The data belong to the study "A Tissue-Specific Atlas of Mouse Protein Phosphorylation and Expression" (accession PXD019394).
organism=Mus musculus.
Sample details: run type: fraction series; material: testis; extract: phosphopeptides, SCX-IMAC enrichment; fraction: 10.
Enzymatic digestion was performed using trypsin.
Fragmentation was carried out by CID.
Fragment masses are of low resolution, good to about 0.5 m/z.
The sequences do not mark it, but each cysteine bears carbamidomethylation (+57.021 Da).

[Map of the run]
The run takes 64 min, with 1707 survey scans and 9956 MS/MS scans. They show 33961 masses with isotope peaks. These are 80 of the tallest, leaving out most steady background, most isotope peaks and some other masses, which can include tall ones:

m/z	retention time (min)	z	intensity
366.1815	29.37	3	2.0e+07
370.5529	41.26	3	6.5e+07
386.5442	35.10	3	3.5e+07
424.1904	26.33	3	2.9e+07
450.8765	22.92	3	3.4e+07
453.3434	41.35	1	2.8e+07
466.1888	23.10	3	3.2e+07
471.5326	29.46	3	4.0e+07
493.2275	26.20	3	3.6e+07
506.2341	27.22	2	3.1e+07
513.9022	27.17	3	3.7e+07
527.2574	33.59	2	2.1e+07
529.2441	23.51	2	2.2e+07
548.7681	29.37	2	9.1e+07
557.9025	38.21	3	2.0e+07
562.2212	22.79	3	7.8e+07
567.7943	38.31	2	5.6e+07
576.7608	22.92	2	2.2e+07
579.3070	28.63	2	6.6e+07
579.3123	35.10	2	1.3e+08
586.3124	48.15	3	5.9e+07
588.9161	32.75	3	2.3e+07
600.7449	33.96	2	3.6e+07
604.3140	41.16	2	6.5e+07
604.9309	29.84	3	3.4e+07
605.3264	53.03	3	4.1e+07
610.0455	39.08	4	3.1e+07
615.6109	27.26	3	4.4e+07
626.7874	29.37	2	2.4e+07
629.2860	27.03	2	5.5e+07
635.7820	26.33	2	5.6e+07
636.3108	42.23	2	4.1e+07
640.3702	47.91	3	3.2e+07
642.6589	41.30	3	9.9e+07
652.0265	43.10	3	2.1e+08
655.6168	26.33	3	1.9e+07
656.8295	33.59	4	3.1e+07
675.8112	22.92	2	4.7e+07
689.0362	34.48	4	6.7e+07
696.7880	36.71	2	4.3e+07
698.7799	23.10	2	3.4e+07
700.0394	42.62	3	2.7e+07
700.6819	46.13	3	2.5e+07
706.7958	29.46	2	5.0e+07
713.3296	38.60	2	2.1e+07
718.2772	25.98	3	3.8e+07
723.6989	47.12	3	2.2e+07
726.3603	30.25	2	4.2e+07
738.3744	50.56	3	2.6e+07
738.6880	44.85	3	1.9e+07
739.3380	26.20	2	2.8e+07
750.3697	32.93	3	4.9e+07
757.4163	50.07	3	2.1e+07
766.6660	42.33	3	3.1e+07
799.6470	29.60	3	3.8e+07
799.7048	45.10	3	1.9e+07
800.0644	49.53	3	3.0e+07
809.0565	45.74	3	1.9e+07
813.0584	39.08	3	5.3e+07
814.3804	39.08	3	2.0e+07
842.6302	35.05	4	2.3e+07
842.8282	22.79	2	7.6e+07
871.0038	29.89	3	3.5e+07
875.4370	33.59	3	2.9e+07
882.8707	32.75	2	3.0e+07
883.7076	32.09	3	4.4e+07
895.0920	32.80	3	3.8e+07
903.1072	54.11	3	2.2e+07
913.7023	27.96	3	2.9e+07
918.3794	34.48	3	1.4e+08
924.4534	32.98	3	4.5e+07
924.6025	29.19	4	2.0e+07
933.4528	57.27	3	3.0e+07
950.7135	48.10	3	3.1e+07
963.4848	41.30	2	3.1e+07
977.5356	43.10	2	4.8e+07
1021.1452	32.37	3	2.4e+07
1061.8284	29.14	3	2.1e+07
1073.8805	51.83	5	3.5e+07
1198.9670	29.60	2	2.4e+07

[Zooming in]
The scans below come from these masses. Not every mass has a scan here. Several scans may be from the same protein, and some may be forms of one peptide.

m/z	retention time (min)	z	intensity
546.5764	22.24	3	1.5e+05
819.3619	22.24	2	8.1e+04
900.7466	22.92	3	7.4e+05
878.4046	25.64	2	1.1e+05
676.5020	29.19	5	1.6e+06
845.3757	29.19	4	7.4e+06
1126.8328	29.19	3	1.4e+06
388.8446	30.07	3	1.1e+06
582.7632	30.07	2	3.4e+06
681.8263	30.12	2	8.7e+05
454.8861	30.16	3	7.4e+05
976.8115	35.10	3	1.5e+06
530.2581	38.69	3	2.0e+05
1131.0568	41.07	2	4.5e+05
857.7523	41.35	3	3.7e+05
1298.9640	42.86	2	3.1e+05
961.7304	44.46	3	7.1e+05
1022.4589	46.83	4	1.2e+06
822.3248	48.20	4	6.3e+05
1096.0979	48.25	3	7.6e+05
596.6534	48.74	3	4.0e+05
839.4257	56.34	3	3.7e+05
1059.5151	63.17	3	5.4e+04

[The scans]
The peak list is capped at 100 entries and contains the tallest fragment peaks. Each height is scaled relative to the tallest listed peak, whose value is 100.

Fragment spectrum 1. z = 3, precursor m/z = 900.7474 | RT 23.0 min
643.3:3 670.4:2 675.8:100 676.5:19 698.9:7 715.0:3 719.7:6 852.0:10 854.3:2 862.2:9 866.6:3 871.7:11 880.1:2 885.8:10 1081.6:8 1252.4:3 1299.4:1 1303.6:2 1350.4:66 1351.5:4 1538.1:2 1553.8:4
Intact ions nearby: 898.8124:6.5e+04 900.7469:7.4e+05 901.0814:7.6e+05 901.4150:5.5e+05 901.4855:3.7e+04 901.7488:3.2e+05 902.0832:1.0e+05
Fragment annotation: nothing assigned
Candidates: unassigned

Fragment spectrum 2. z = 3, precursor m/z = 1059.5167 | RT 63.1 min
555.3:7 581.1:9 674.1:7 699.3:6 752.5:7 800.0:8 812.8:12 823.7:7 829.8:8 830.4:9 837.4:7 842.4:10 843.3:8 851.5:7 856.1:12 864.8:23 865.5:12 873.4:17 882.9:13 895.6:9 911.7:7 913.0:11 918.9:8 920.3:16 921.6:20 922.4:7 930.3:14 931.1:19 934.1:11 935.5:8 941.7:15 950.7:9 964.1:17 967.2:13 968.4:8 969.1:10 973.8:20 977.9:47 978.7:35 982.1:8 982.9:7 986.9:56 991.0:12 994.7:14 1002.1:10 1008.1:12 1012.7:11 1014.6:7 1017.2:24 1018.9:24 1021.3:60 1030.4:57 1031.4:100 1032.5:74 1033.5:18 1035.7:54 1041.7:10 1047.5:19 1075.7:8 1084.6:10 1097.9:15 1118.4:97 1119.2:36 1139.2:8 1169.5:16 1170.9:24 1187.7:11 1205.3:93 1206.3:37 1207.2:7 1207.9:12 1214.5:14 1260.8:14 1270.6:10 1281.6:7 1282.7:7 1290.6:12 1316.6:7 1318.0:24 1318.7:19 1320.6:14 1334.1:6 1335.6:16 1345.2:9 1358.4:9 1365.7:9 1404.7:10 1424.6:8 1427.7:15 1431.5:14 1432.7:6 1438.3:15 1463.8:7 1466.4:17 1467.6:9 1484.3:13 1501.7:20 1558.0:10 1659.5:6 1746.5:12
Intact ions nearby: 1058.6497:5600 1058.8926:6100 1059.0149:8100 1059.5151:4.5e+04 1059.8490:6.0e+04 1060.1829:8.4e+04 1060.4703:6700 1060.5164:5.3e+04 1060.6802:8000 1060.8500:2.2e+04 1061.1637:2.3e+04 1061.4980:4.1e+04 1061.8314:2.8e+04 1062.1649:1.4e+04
Fragment annotation: {"y9": 1031.4, "y10": 1118.4, "y11": 1205.3, "y12": 1318.7, "y13": 1431.5, "y16++": 865.5, "y17++": 931.1, "b11": 1316.6, "b15++": 873.4, "b17++": 986.9, "b18++": 1030.4, "b26++": 1466.4, "b27++": 1501.7, "y9 isotope": 1032.5, "y10 isotope": 1119.2, "y11 isotope": 1206.3, "y13 isotope": 1432.7}
Candidates:
1. LCKENSLDDQLMNLALLSSPEDMIEAAR - 90%

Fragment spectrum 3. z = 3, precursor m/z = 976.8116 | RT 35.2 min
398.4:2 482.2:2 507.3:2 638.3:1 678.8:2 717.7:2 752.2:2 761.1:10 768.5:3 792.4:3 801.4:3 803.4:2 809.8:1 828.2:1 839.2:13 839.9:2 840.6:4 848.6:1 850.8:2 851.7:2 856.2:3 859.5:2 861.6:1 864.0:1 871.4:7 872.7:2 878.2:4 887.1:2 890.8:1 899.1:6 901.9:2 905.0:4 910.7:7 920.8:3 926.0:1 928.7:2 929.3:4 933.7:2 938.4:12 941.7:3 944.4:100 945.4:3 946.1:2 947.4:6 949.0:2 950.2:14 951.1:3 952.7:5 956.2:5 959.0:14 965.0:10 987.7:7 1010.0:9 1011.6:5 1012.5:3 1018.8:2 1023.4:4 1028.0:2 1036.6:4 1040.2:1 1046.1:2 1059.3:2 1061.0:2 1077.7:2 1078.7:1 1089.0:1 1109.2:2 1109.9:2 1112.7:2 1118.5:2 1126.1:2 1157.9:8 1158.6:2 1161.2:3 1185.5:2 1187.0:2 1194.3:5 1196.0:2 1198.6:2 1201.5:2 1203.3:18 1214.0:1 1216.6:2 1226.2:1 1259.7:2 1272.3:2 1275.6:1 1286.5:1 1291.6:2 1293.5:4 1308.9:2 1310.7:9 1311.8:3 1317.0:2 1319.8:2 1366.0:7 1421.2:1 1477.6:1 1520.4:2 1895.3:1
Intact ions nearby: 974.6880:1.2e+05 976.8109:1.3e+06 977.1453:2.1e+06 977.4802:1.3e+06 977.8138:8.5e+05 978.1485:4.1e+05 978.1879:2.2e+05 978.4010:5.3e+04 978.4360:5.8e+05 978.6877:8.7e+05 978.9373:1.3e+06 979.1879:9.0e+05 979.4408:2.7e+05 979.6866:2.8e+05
Fragment annotation: {"y11": 1011.6, "y14": 1310.7, "y21++": 1059.3, "y24++": 1201.5, "y16-H3PO4++": 768.5, "y20-H3PO4++": 941.7, "y23-H3PO4++": 1109.2, "y25-H3PO4++": 1203.3, "y26-H3PO4++": 1259.7, "b15-H3PO4++": 761.1, "b25+++ or y9": 839.2, "b19++ or y21-H3PO4++": 1010.0, "precursor-H3PO4+++": 944.4, "y11 isotope": 1012.5, "y14 isotope": 1311.8}
Candidates:
1. VVNITSPTHDGSSRS(+79.97)PTTTAPVSAAAAPR - 70%
2. VVNITS(+79.97)PTHDGSSRSPTTTAPVSAAAAPR - 10%
3. VVNITSPT(+79.97)HDGSSRSPTTTAPVSAAAAPR - 5%
These differ only in where the modification sits.

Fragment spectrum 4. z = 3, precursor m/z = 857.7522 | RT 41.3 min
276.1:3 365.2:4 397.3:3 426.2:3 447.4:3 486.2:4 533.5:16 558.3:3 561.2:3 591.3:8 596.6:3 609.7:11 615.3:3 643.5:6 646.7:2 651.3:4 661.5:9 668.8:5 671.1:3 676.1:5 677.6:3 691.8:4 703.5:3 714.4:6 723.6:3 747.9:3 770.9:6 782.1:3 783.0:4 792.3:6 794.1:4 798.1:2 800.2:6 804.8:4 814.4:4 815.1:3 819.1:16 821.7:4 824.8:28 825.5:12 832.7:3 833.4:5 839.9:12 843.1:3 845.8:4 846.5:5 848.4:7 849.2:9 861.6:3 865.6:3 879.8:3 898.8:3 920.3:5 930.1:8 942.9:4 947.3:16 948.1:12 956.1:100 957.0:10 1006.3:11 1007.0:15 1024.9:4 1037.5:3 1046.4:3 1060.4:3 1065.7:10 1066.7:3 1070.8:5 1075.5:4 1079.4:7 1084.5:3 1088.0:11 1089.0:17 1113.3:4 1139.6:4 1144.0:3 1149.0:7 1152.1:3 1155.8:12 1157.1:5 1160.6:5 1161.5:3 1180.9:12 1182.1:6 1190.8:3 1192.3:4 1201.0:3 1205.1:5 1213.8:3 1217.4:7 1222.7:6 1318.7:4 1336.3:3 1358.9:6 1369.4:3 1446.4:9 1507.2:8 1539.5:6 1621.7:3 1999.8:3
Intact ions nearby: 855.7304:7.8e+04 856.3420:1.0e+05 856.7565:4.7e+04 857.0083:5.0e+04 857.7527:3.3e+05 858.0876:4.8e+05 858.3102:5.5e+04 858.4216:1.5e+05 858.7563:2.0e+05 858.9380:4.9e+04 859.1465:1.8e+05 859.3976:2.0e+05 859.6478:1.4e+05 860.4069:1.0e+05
Fragment annotation: {"y10": 1160.6, "y11++": 609.7, "y12": 1318.7, "y18++": 956.1, "y20++": 1088.0, "y22++": 1180.9, "b4": 397.3, "b6": 661.5, "b10": 1065.7, "b10++": 533.5, "y18-H2O++": 947.3, "b6-H2O": 643.5, "b10 isotope": 1066.7, "y10 isotope": 1161.5}
Candidates:
1. IPGEYTPPPLSTTGNSTSMNHLEK - 90%

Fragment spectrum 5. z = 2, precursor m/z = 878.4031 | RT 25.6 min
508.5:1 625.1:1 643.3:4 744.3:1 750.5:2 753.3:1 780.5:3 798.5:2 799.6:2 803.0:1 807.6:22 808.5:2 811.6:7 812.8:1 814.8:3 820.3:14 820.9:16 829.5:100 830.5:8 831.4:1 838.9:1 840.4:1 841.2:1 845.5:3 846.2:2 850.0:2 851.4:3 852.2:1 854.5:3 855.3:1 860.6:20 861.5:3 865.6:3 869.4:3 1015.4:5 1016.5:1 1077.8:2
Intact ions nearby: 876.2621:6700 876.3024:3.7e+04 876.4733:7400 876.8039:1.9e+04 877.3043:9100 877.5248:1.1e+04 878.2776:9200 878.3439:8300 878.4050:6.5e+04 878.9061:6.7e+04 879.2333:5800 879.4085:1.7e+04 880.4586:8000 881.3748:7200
Fragment annotation: {"y15-H3PO4++": 750.5, "b8-H2O": 820.3, "b11-H3PO4": 1015.4, "precursor-H3PO4++": 829.5, "precursor-H2O++": 869.4, "b11-H3PO4 isotope": 1016.5}
Candidates:
1. TGSVQTS(+79.97)PSSTPGTGRR - 35%
2. TGS(+79.97)VQTSPSSTPGTGRR - 25%
3. TGSVQTSPSST(+79.97)PGTGRR - 10%
4. TGSVQTSPSS(+79.97)TPGTGRR - 5%
These differ only in where the modification sits.

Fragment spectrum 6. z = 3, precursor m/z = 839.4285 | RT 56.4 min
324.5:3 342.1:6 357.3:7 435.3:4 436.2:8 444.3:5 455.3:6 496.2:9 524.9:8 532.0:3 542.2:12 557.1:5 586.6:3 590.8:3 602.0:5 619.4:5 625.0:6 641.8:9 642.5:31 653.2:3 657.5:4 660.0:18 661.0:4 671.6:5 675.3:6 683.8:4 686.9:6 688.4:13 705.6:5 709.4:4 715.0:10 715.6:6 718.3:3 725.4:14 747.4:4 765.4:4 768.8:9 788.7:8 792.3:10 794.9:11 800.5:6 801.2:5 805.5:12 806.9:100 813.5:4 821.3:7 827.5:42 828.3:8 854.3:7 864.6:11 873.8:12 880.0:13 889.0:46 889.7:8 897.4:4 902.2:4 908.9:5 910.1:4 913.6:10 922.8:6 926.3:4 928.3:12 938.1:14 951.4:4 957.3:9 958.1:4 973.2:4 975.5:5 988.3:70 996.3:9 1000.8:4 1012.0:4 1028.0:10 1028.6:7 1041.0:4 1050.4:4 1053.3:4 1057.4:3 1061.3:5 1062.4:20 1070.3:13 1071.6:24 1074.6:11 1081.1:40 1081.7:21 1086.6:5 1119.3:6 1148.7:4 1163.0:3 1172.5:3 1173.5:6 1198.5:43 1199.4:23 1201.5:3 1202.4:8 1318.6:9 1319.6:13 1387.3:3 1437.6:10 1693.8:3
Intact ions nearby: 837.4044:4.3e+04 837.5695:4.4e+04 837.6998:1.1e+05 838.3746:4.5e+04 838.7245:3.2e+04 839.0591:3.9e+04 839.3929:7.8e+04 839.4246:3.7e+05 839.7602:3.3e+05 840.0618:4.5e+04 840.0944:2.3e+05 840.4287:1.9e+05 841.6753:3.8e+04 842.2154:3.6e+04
Fragment annotation: {"y3": 357.3, "y4": 444.3, "y6": 642.5, "y8": 951.4, "y12": 1318.6, "y12++": 660.0, "y20+++": 768.8, "b3": 342.1, "b4": 455.3, "b8": 957.3, "b9": 1070.3, "b10": 1198.5, "b12++": 683.8, "b13": 1437.6, "b15": 1693.8, "b16++": 938.1, "y7-H3PO4": 725.4, "y9-NH3": 1062.4, "y16-H3PO4++": 873.8, "y16-H2O++": 913.6, "y17-H3PO4++": 908.9, "b7-H2O": 792.3, "b16-H3PO4++": 889.0, "b18-H3PO4++": 988.3, "b18-H2O++": 1028.0, "b19-H2O++": 1071.6, "precursor-H3PO4+++": 806.9, "b10 isotope": 1199.4}
Candidates:
1. (-17.03)-QTELFAHFIQPAAQKT(+79.97)PTSPLK - 90%

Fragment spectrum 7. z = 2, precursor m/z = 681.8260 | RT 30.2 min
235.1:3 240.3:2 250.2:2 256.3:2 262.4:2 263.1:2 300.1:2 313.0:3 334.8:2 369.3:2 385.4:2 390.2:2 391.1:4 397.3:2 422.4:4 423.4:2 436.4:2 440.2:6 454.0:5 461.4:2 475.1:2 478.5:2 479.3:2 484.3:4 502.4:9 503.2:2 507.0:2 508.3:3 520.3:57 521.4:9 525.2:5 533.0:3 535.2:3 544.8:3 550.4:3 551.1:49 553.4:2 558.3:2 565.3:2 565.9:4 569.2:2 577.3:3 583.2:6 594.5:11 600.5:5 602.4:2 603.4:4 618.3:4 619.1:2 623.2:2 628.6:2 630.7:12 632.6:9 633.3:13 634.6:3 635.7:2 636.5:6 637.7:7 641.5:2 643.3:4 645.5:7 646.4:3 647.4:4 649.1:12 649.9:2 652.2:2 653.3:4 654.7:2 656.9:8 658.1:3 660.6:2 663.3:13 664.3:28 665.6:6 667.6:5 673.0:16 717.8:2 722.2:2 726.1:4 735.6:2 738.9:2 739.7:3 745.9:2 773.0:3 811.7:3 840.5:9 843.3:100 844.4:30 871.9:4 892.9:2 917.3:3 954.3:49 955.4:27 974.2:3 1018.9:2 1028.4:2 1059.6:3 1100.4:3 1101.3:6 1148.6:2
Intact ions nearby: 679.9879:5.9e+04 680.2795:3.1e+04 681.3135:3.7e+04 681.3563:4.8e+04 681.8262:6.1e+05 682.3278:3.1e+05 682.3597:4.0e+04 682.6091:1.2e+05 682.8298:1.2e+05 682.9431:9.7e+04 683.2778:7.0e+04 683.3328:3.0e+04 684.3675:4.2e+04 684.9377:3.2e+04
Fragment annotation: {"y6": 843.3, "y8": 1100.4, "b3": 391.1, "b4": 520.3, "b8": 1101.3, "b4-H2O": 502.4, "a2": 235.1, "y8++ or b8++": 551.1, "precursor-H2O++": 673.0, "b4 isotope": 521.4, "y6 isotope": 844.4}
Candidates:
1. YVKEPY(+79.97)IQSR - 90%
2. YVKEPYIQS(+79.97)R - 10%
These differ only in where the modification sits.

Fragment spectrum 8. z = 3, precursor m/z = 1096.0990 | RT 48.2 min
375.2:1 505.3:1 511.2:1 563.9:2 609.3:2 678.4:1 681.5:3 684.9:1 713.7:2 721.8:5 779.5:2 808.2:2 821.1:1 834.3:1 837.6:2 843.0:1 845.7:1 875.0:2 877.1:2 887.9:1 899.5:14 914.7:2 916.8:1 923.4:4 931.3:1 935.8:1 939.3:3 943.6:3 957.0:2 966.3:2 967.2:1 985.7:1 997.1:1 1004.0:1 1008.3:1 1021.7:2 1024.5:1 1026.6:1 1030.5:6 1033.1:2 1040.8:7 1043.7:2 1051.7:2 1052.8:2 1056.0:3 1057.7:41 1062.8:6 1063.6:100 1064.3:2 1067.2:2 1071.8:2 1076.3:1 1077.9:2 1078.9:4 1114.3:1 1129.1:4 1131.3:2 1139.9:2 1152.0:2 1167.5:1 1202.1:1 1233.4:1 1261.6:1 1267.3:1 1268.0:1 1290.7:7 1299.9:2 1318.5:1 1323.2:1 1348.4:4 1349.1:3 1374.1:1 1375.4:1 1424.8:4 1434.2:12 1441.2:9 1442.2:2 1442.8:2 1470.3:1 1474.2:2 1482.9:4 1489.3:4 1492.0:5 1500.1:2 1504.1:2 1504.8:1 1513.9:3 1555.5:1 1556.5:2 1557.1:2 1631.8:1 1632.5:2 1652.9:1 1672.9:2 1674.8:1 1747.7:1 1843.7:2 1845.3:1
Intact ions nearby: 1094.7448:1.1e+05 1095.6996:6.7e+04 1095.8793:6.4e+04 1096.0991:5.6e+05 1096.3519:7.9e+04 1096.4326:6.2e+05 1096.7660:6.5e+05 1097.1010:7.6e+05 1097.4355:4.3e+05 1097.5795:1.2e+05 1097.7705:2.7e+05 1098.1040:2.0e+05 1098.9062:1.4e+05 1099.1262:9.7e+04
Fragment annotation: {"y13": 1441.2, "y17++": 957.0, "y18++": 1030.5, "y22++": 1290.7, "y25++": 1434.2, "b12": 1489.3, "b10-H3PO4": 1129.1, "y16++ or b23+++": 899.5, "precursor-H3PO4+++": 1063.6, "y13 isotope": 1442.2}
Candidates:
1. S(+79.97)HDGDDCSCLFDLKDPSSCSFGQSESLR - 95%

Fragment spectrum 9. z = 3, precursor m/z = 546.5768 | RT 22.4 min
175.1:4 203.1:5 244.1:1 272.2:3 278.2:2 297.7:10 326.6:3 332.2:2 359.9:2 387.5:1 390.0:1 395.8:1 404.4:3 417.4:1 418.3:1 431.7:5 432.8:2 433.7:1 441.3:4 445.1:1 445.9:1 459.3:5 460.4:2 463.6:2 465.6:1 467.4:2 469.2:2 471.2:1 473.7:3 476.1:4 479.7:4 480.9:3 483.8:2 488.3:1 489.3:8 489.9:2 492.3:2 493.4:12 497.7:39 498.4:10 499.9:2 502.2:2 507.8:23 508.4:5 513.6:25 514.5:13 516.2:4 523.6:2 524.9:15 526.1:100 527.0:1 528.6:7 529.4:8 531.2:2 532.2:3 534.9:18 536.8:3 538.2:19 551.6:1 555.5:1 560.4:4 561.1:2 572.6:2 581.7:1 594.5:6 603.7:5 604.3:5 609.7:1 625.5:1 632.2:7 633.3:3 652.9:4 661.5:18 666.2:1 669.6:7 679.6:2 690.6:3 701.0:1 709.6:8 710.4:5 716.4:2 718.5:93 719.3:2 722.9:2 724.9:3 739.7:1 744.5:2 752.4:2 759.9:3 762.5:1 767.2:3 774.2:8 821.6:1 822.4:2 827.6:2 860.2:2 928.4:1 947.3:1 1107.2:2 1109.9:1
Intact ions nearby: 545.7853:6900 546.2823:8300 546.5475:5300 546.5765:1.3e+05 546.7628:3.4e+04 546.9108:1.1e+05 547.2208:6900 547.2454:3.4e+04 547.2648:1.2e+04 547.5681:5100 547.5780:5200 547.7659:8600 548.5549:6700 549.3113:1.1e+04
Fragment annotation: {"y4": 497.7, "y5": 594.5, "y8++": 489.3, "y9++": 524.9, "y10++": 560.4, "y13++": 718.5, "y9-H3PO4++": 476.1, "y13-H3PO4++": 669.6, "y7+++ or y5++": 297.7, "b7 or y12++": 661.5}
Candidates:
1. TTNDSAASES(+79.97)PPPKR - 98%

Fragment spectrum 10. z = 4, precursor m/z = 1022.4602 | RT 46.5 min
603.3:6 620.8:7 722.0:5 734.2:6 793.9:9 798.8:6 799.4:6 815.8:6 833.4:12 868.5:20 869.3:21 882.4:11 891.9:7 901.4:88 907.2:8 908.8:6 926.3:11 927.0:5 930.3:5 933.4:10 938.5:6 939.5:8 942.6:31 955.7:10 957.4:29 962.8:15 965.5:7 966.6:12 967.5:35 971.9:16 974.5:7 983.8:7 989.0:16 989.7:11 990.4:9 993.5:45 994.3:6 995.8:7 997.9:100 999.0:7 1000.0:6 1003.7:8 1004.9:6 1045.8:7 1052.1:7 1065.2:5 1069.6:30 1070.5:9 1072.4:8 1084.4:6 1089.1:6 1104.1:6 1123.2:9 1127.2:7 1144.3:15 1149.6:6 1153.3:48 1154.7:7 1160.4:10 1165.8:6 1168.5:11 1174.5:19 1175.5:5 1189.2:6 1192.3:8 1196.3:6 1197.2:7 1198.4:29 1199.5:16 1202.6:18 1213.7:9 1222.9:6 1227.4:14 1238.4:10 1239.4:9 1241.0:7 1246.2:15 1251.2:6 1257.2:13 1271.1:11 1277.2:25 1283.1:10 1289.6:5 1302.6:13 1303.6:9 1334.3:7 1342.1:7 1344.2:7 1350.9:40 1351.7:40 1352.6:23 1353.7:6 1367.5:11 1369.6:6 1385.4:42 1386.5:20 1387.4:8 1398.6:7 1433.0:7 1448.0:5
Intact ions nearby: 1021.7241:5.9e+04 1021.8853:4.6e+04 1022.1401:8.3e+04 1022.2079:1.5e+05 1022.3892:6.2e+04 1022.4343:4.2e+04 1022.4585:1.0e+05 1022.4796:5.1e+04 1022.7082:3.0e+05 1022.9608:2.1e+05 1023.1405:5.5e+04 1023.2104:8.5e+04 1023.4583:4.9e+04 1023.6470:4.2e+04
Fragment annotation: {"y8": 990.4, "y10": 1174.5, "y15++": 907.2, "y18++": 1069.6, "y19++": 1153.3, "y21++": 1246.2, "y22++": 1302.6, "y24+++": 955.7, "b11": 1385.4, "y19-H3PO4++": 1104.1, "b11-H2O": 1367.5, "y23+++ or b23-H3PO4+++": 901.4, "y20++ or b21-H3PO4++": 1202.6, "b22-H3PO4++ or b32+++": 1271.1, "y23++ or b23-H3PO4++": 1350.9, "precursor-H3PO4++++": 997.9, "y10 isotope": 1175.5, "b11 isotope": 1386.5}
Candidates:
1. LQQENNHQETYPLSVS(+79.97)PVENNHCLPSSPWQESTR isolated at M+1 - 30%
2. LQQENN(+0.98)HQETYPLSVS(+79.97)PVENNHCLPSSPWQESTR - 25%
3. LQQEN(+0.98)NHQETYPLSVS(+79.97)PVENNHCLPSSPWQESTR - 20%
4. LQ(+0.98)QENNHQETYPLSVS(+79.97)PVENNHCLPSSPWQESTR - 5%
Deamidation and a 13C precursor both add about 1 Da.

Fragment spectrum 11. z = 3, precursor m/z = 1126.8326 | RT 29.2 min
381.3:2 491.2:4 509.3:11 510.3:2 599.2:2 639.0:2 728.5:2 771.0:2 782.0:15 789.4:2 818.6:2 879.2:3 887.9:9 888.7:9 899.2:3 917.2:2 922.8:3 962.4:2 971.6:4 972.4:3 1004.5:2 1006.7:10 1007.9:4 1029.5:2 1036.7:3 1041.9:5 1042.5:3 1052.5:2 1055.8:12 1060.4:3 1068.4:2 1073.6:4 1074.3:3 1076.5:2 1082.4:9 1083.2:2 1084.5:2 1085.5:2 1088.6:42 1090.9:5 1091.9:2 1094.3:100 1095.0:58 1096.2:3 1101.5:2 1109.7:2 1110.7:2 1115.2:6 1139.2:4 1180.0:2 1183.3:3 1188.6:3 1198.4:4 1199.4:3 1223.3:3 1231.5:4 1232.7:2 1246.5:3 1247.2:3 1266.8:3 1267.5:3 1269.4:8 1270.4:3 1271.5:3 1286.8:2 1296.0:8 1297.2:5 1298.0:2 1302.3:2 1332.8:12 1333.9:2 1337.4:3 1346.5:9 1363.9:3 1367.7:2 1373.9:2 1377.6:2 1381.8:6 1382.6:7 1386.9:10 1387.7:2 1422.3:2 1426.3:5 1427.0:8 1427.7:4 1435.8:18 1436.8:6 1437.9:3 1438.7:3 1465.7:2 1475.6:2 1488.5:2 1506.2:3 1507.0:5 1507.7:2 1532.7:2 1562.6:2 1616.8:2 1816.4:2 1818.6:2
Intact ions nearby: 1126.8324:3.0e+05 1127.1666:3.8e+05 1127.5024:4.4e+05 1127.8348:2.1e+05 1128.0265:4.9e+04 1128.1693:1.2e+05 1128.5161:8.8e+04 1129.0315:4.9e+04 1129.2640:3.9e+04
Fragment annotation: {"y5": 509.3, "y8": 818.6, "y10": 1060.4, "y15++": 782.0, "y17++": 887.9, "y18++": 971.6, "y20++": 1055.8, "y21++": 1090.9, "y24++": 1231.5, "y26++": 1296.0, "y27++": 1346.5, "y28++": 1381.8, "b11": 1004.5, "b23++": 1095.0, "b29++": 1435.8, "y23-H3PO4++": 1139.2, "y26-H3PO4++": 1246.5, "y28-H3PO4++": 1332.8, "b29-H3PO4++": 1386.9, "y20-H3PO4++ or y19++": 1006.7, "y21-NH3++ or y21-H2O++": 1082.4, "precursor-H3PO4+++": 1094.3, "y5 isotope": 510.3}
Candidates:
1. AAQCSVATGASGHAPAS(+79.97)PDAQSSENQATHPPPAK - 99%

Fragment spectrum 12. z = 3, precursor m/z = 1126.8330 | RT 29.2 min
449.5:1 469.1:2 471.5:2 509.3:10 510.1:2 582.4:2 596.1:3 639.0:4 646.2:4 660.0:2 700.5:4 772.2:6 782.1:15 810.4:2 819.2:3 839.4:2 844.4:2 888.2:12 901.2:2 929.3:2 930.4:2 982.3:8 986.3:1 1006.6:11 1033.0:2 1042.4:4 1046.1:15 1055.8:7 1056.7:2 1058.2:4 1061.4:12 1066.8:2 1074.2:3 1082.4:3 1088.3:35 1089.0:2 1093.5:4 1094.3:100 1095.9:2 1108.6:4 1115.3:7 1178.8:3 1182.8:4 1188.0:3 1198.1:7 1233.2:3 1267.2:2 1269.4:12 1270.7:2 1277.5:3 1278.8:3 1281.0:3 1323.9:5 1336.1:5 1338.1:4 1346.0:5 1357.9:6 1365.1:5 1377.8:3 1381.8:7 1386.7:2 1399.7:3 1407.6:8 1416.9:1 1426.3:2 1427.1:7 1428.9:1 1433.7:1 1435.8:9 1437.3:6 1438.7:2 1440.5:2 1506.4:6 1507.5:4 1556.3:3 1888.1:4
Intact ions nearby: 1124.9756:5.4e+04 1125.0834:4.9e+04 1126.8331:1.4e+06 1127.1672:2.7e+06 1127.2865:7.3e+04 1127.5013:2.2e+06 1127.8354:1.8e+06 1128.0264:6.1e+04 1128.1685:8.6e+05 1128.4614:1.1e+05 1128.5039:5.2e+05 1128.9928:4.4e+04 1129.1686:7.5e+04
Same precursor as scan 11 and at about the same time. The peaks in common include scan 11's b29++, y5, y15++, y17++ and y27++.
Fragment annotation: {"y5": 509.3, "y6": 646.2, "y15++": 782.1, "y17++": 888.2, "y23++": 1188.0, "y27++": 1346.0, "b12": 1061.4, "b14": 1269.4, "b16": 1437.3, "b26++": 1281.0, "b29++": 1435.8, "y9-NH3": 929.3, "b8-NH3": 772.2, "b17-H3PO4": 1506.4, "y20-H3PO4++ or y19++": 1006.6, "b23-H3PO4++ or y20-H2O++": 1046.1, "precursor-H3PO4+++": 1094.3, "b17-H3PO4 isotope": 1507.5}
Candidates:
1. AAQCSVATGASGHAPAS(+79.97)PDAQSSENQATHPPPAK - 98%

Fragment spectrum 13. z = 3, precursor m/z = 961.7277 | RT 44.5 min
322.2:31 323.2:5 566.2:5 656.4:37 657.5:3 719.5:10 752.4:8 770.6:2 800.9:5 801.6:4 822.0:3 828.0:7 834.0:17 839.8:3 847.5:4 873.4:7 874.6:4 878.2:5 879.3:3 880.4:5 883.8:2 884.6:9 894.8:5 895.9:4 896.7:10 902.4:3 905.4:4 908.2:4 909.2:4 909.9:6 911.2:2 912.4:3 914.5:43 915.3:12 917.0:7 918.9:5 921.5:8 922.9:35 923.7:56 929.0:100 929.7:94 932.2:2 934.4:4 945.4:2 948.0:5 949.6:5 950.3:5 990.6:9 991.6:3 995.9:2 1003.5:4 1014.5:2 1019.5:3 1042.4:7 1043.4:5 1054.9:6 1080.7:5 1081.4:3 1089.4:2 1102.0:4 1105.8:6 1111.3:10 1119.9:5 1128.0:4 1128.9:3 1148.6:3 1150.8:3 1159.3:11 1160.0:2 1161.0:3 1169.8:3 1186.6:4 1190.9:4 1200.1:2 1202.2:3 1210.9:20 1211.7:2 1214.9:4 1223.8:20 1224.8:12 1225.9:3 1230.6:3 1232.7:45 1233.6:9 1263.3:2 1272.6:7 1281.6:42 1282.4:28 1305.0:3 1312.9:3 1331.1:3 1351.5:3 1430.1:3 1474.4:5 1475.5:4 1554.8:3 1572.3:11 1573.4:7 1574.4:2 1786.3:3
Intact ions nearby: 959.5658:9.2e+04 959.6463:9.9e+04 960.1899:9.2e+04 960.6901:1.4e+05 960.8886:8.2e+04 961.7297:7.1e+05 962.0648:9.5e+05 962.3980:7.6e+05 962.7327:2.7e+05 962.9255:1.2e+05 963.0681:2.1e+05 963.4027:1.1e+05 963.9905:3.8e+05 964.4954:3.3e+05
Fragment annotation: {"y2": 322.2, "y4": 566.2, "y8": 1042.4, "y17++": 1128.0, "b8": 932.2, "b13": 1572.3, "b15++": 921.5, "b18++": 1102.0, "b19++": 1159.3, "b20++": 1223.8, "b21++": 1281.6, "b11-H3PO4": 1230.6, "b21-H3PO4++": 1232.7, "y10++ or b11-NH3++": 656.4, "precursor-H3PO4+++": 929.0, "y8 isotope": 1043.4, "b13 isotope": 1573.4}
Candidates:
1. (-17.03)-QASDEDFRTS(+79.97)QEDLRYPTDEDFR - 50%
2. (-17.03)-QASDEDFRT(+79.97)SQEDLRYPTDEDFR - 30%
3. (-17.03)-QAS(+79.97)DEDFRTSQEDLRYPTDEDFR - 20%
These differ only in where the modification sits.

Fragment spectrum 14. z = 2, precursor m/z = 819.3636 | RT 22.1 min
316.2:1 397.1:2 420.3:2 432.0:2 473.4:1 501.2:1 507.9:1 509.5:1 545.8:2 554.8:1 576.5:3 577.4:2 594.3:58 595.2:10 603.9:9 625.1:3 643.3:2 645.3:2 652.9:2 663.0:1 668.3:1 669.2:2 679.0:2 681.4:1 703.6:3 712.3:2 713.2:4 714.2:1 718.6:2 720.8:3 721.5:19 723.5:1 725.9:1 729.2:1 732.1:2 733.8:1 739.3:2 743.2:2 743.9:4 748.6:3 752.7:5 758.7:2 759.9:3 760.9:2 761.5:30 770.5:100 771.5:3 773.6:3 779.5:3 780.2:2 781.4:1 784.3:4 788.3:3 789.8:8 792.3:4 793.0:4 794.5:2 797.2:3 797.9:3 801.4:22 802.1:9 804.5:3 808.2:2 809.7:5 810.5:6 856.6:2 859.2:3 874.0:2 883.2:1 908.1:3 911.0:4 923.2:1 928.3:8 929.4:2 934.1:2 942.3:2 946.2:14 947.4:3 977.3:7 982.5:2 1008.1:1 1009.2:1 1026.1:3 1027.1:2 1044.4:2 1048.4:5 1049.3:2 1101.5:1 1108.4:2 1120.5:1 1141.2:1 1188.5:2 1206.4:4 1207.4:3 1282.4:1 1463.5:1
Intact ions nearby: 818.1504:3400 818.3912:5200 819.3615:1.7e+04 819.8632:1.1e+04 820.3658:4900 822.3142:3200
Fragment annotation: {"y5": 594.3, "y6": 761.5, "y8": 977.3, "y9": 1048.4, "y11": 1206.4, "y11++": 603.9, "b4": 432.0, "b10": 1044.4, "y6-H2O": 743.2, "y7-H3PO4": 792.3, "b7-H2O": 643.3, "b9-H2O": 859.2, "b10-H3PO4": 946.2, "b10-H2O": 1026.1, "precursor-H3PO4++": 770.5, "y5 isotope": 595.2, "b10-H3PO4 isotope": 947.4, "b10-H2O isotope": 1027.1, "y9 isotope": 1049.3, "y11 isotope": 1207.4}
Candidates:
1. TTNDSAASES(+79.97)PPPKR - 70%
2. TTNDSAAS(+79.97)ESPPPKR - 25%
These differ only in where the modification sits.

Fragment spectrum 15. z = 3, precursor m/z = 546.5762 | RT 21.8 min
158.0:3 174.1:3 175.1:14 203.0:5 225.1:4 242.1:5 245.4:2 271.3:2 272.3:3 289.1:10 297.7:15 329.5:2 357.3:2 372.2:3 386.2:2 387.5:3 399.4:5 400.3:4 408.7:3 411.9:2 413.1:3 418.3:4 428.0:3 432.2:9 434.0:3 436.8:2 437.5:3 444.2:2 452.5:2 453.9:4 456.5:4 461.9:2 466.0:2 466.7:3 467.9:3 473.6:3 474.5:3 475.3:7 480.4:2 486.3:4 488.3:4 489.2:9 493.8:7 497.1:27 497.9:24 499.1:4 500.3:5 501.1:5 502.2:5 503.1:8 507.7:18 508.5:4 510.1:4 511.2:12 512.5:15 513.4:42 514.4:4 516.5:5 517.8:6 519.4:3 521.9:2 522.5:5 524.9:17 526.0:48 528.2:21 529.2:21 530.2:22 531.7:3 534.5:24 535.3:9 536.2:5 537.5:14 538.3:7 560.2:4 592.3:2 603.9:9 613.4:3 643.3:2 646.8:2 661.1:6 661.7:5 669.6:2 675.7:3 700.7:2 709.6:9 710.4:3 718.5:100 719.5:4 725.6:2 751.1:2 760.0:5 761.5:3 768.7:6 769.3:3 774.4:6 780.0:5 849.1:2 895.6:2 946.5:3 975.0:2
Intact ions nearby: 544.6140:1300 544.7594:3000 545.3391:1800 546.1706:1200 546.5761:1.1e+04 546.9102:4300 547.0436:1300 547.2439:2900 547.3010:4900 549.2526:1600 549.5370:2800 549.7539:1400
The same precursor as scan 9. Shared peaks include that scan's y8++, y9++ and y13++.
Fragment annotation: {"y1": 175.1, "y4": 497.1, "y6": 761.5, "y8++": 489.2, "y9++": 524.9, "y11++": 603.9, "y13++": 718.5, "b2": 203.0, "b4": 432.2, "y10-H3PO4++": 511.2, "a3": 289.1, "y7+++ or y5++": 297.7}
Candidates:
1. TTNDSAASES(+79.97)PPPKR - 85%
2. TTNDSAAS(+79.97)ESPPPKR - 15%
These differ only in where the modification sits.

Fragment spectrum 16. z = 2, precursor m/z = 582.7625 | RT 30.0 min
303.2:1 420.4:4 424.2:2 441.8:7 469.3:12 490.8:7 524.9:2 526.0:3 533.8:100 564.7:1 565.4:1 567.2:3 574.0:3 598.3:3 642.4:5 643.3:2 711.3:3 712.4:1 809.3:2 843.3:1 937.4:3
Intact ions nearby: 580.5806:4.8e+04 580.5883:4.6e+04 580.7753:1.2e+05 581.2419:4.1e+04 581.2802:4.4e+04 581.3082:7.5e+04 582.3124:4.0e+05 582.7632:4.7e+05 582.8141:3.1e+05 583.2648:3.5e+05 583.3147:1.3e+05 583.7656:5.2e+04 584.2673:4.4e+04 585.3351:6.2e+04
Fragment annotation: {"y2": 303.2, "y4": 567.2, "y7++": 490.8, "y7-H3PO4++": 441.8, "b4 or y4-H3PO4": 469.3, "precursor-H3PO4++": 533.8, "precursor-H2O++": 574.0}
Candidates:
1. LAHFEPS(+79.97)QR - 99%

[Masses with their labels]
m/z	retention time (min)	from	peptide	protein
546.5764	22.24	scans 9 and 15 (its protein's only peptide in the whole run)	TTNDSAASES(+79.97)PPPKR	Dnmt3b (rests on one peptide)
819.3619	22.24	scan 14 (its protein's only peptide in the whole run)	TTNDSAASES(+79.97)PPPKR (site uncertain)	Dnmt3b (rests on one peptide)
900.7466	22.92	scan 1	unknown	-
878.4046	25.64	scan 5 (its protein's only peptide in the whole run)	TGSVQTS(+79.97)PSSTPGTGRR (only a guess)	Rims2, if the peptide is right (rests on one peptide)
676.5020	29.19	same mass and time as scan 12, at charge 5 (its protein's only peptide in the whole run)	AAQCSVATGASGHAPAS(+79.97)PDAQSSENQATHPPPAK	Kctd18 (rests on one peptide)
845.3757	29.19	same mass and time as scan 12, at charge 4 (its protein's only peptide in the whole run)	AAQCSVATGASGHAPAS(+79.97)PDAQSSENQATHPPPAK	Kctd18 (rests on one peptide)
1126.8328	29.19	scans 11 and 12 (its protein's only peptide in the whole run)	AAQCSVATGASGHAPAS(+79.97)PDAQSSENQATHPPPAK	Kctd18 (rests on one peptide)
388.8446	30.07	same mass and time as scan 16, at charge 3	LAHFEPS(+79.97)QR	Dhx9
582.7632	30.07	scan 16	LAHFEPS(+79.97)QR	Dhx9
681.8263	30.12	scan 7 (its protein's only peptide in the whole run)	YVKEPY(+79.97)IQSR (site uncertain)	Hipk4 (rests on one peptide)
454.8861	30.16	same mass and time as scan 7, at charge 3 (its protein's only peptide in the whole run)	YVKEPY(+79.97)IQSR (site uncertain)	Hipk4 (rests on one peptide)
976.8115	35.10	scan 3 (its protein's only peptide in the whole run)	VVNITSPTHDGSSRS(+79.97)PTTTAPVSAAAAPR (site uncertain)	Elf2 (rests on one peptide)
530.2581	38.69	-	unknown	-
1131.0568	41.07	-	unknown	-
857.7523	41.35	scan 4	IPGEYTPPPLSTTGNSTSMNHLEK	Rbm44
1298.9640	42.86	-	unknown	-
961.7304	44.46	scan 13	(-17.03)-QASDEDFRTS(+79.97)QEDLRYPTDEDFR (site uncertain)	Rbm12b1
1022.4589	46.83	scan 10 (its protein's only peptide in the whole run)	LQQENNHQETYPLSVS(+79.97)PVENNHCLPSSPWQESTR isolated at M+1 (only a guess)	Etv6, if the peptide is right (rests on one peptide)
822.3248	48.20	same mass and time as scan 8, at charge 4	S(+79.97)HDGDDCSCLFDLKDPSSCSFGQSESLR	Rbm12b1 (or a close relative)
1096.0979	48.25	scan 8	S(+79.97)HDGDDCSCLFDLKDPSSCSFGQSESLR	Rbm12b1 (or a close relative)
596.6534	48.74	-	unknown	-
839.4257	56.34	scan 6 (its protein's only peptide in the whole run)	(-17.03)-QTELFAHFIQPAAQKT(+79.97)PTSPLK	Smarca5 (rests on one peptide)
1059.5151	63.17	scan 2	LCKENSLDDQLMNLALLSSPEDMIEAAR	Ift140

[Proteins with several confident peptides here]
- Scans 8 and 13: 2 peptides of RNA-binding protein 12B-A (Rbm12b1, Q80YR9). These scans cover residues 502-529 and 658-680 of its 836 residues. 1 of the peptides could also come from a close relative.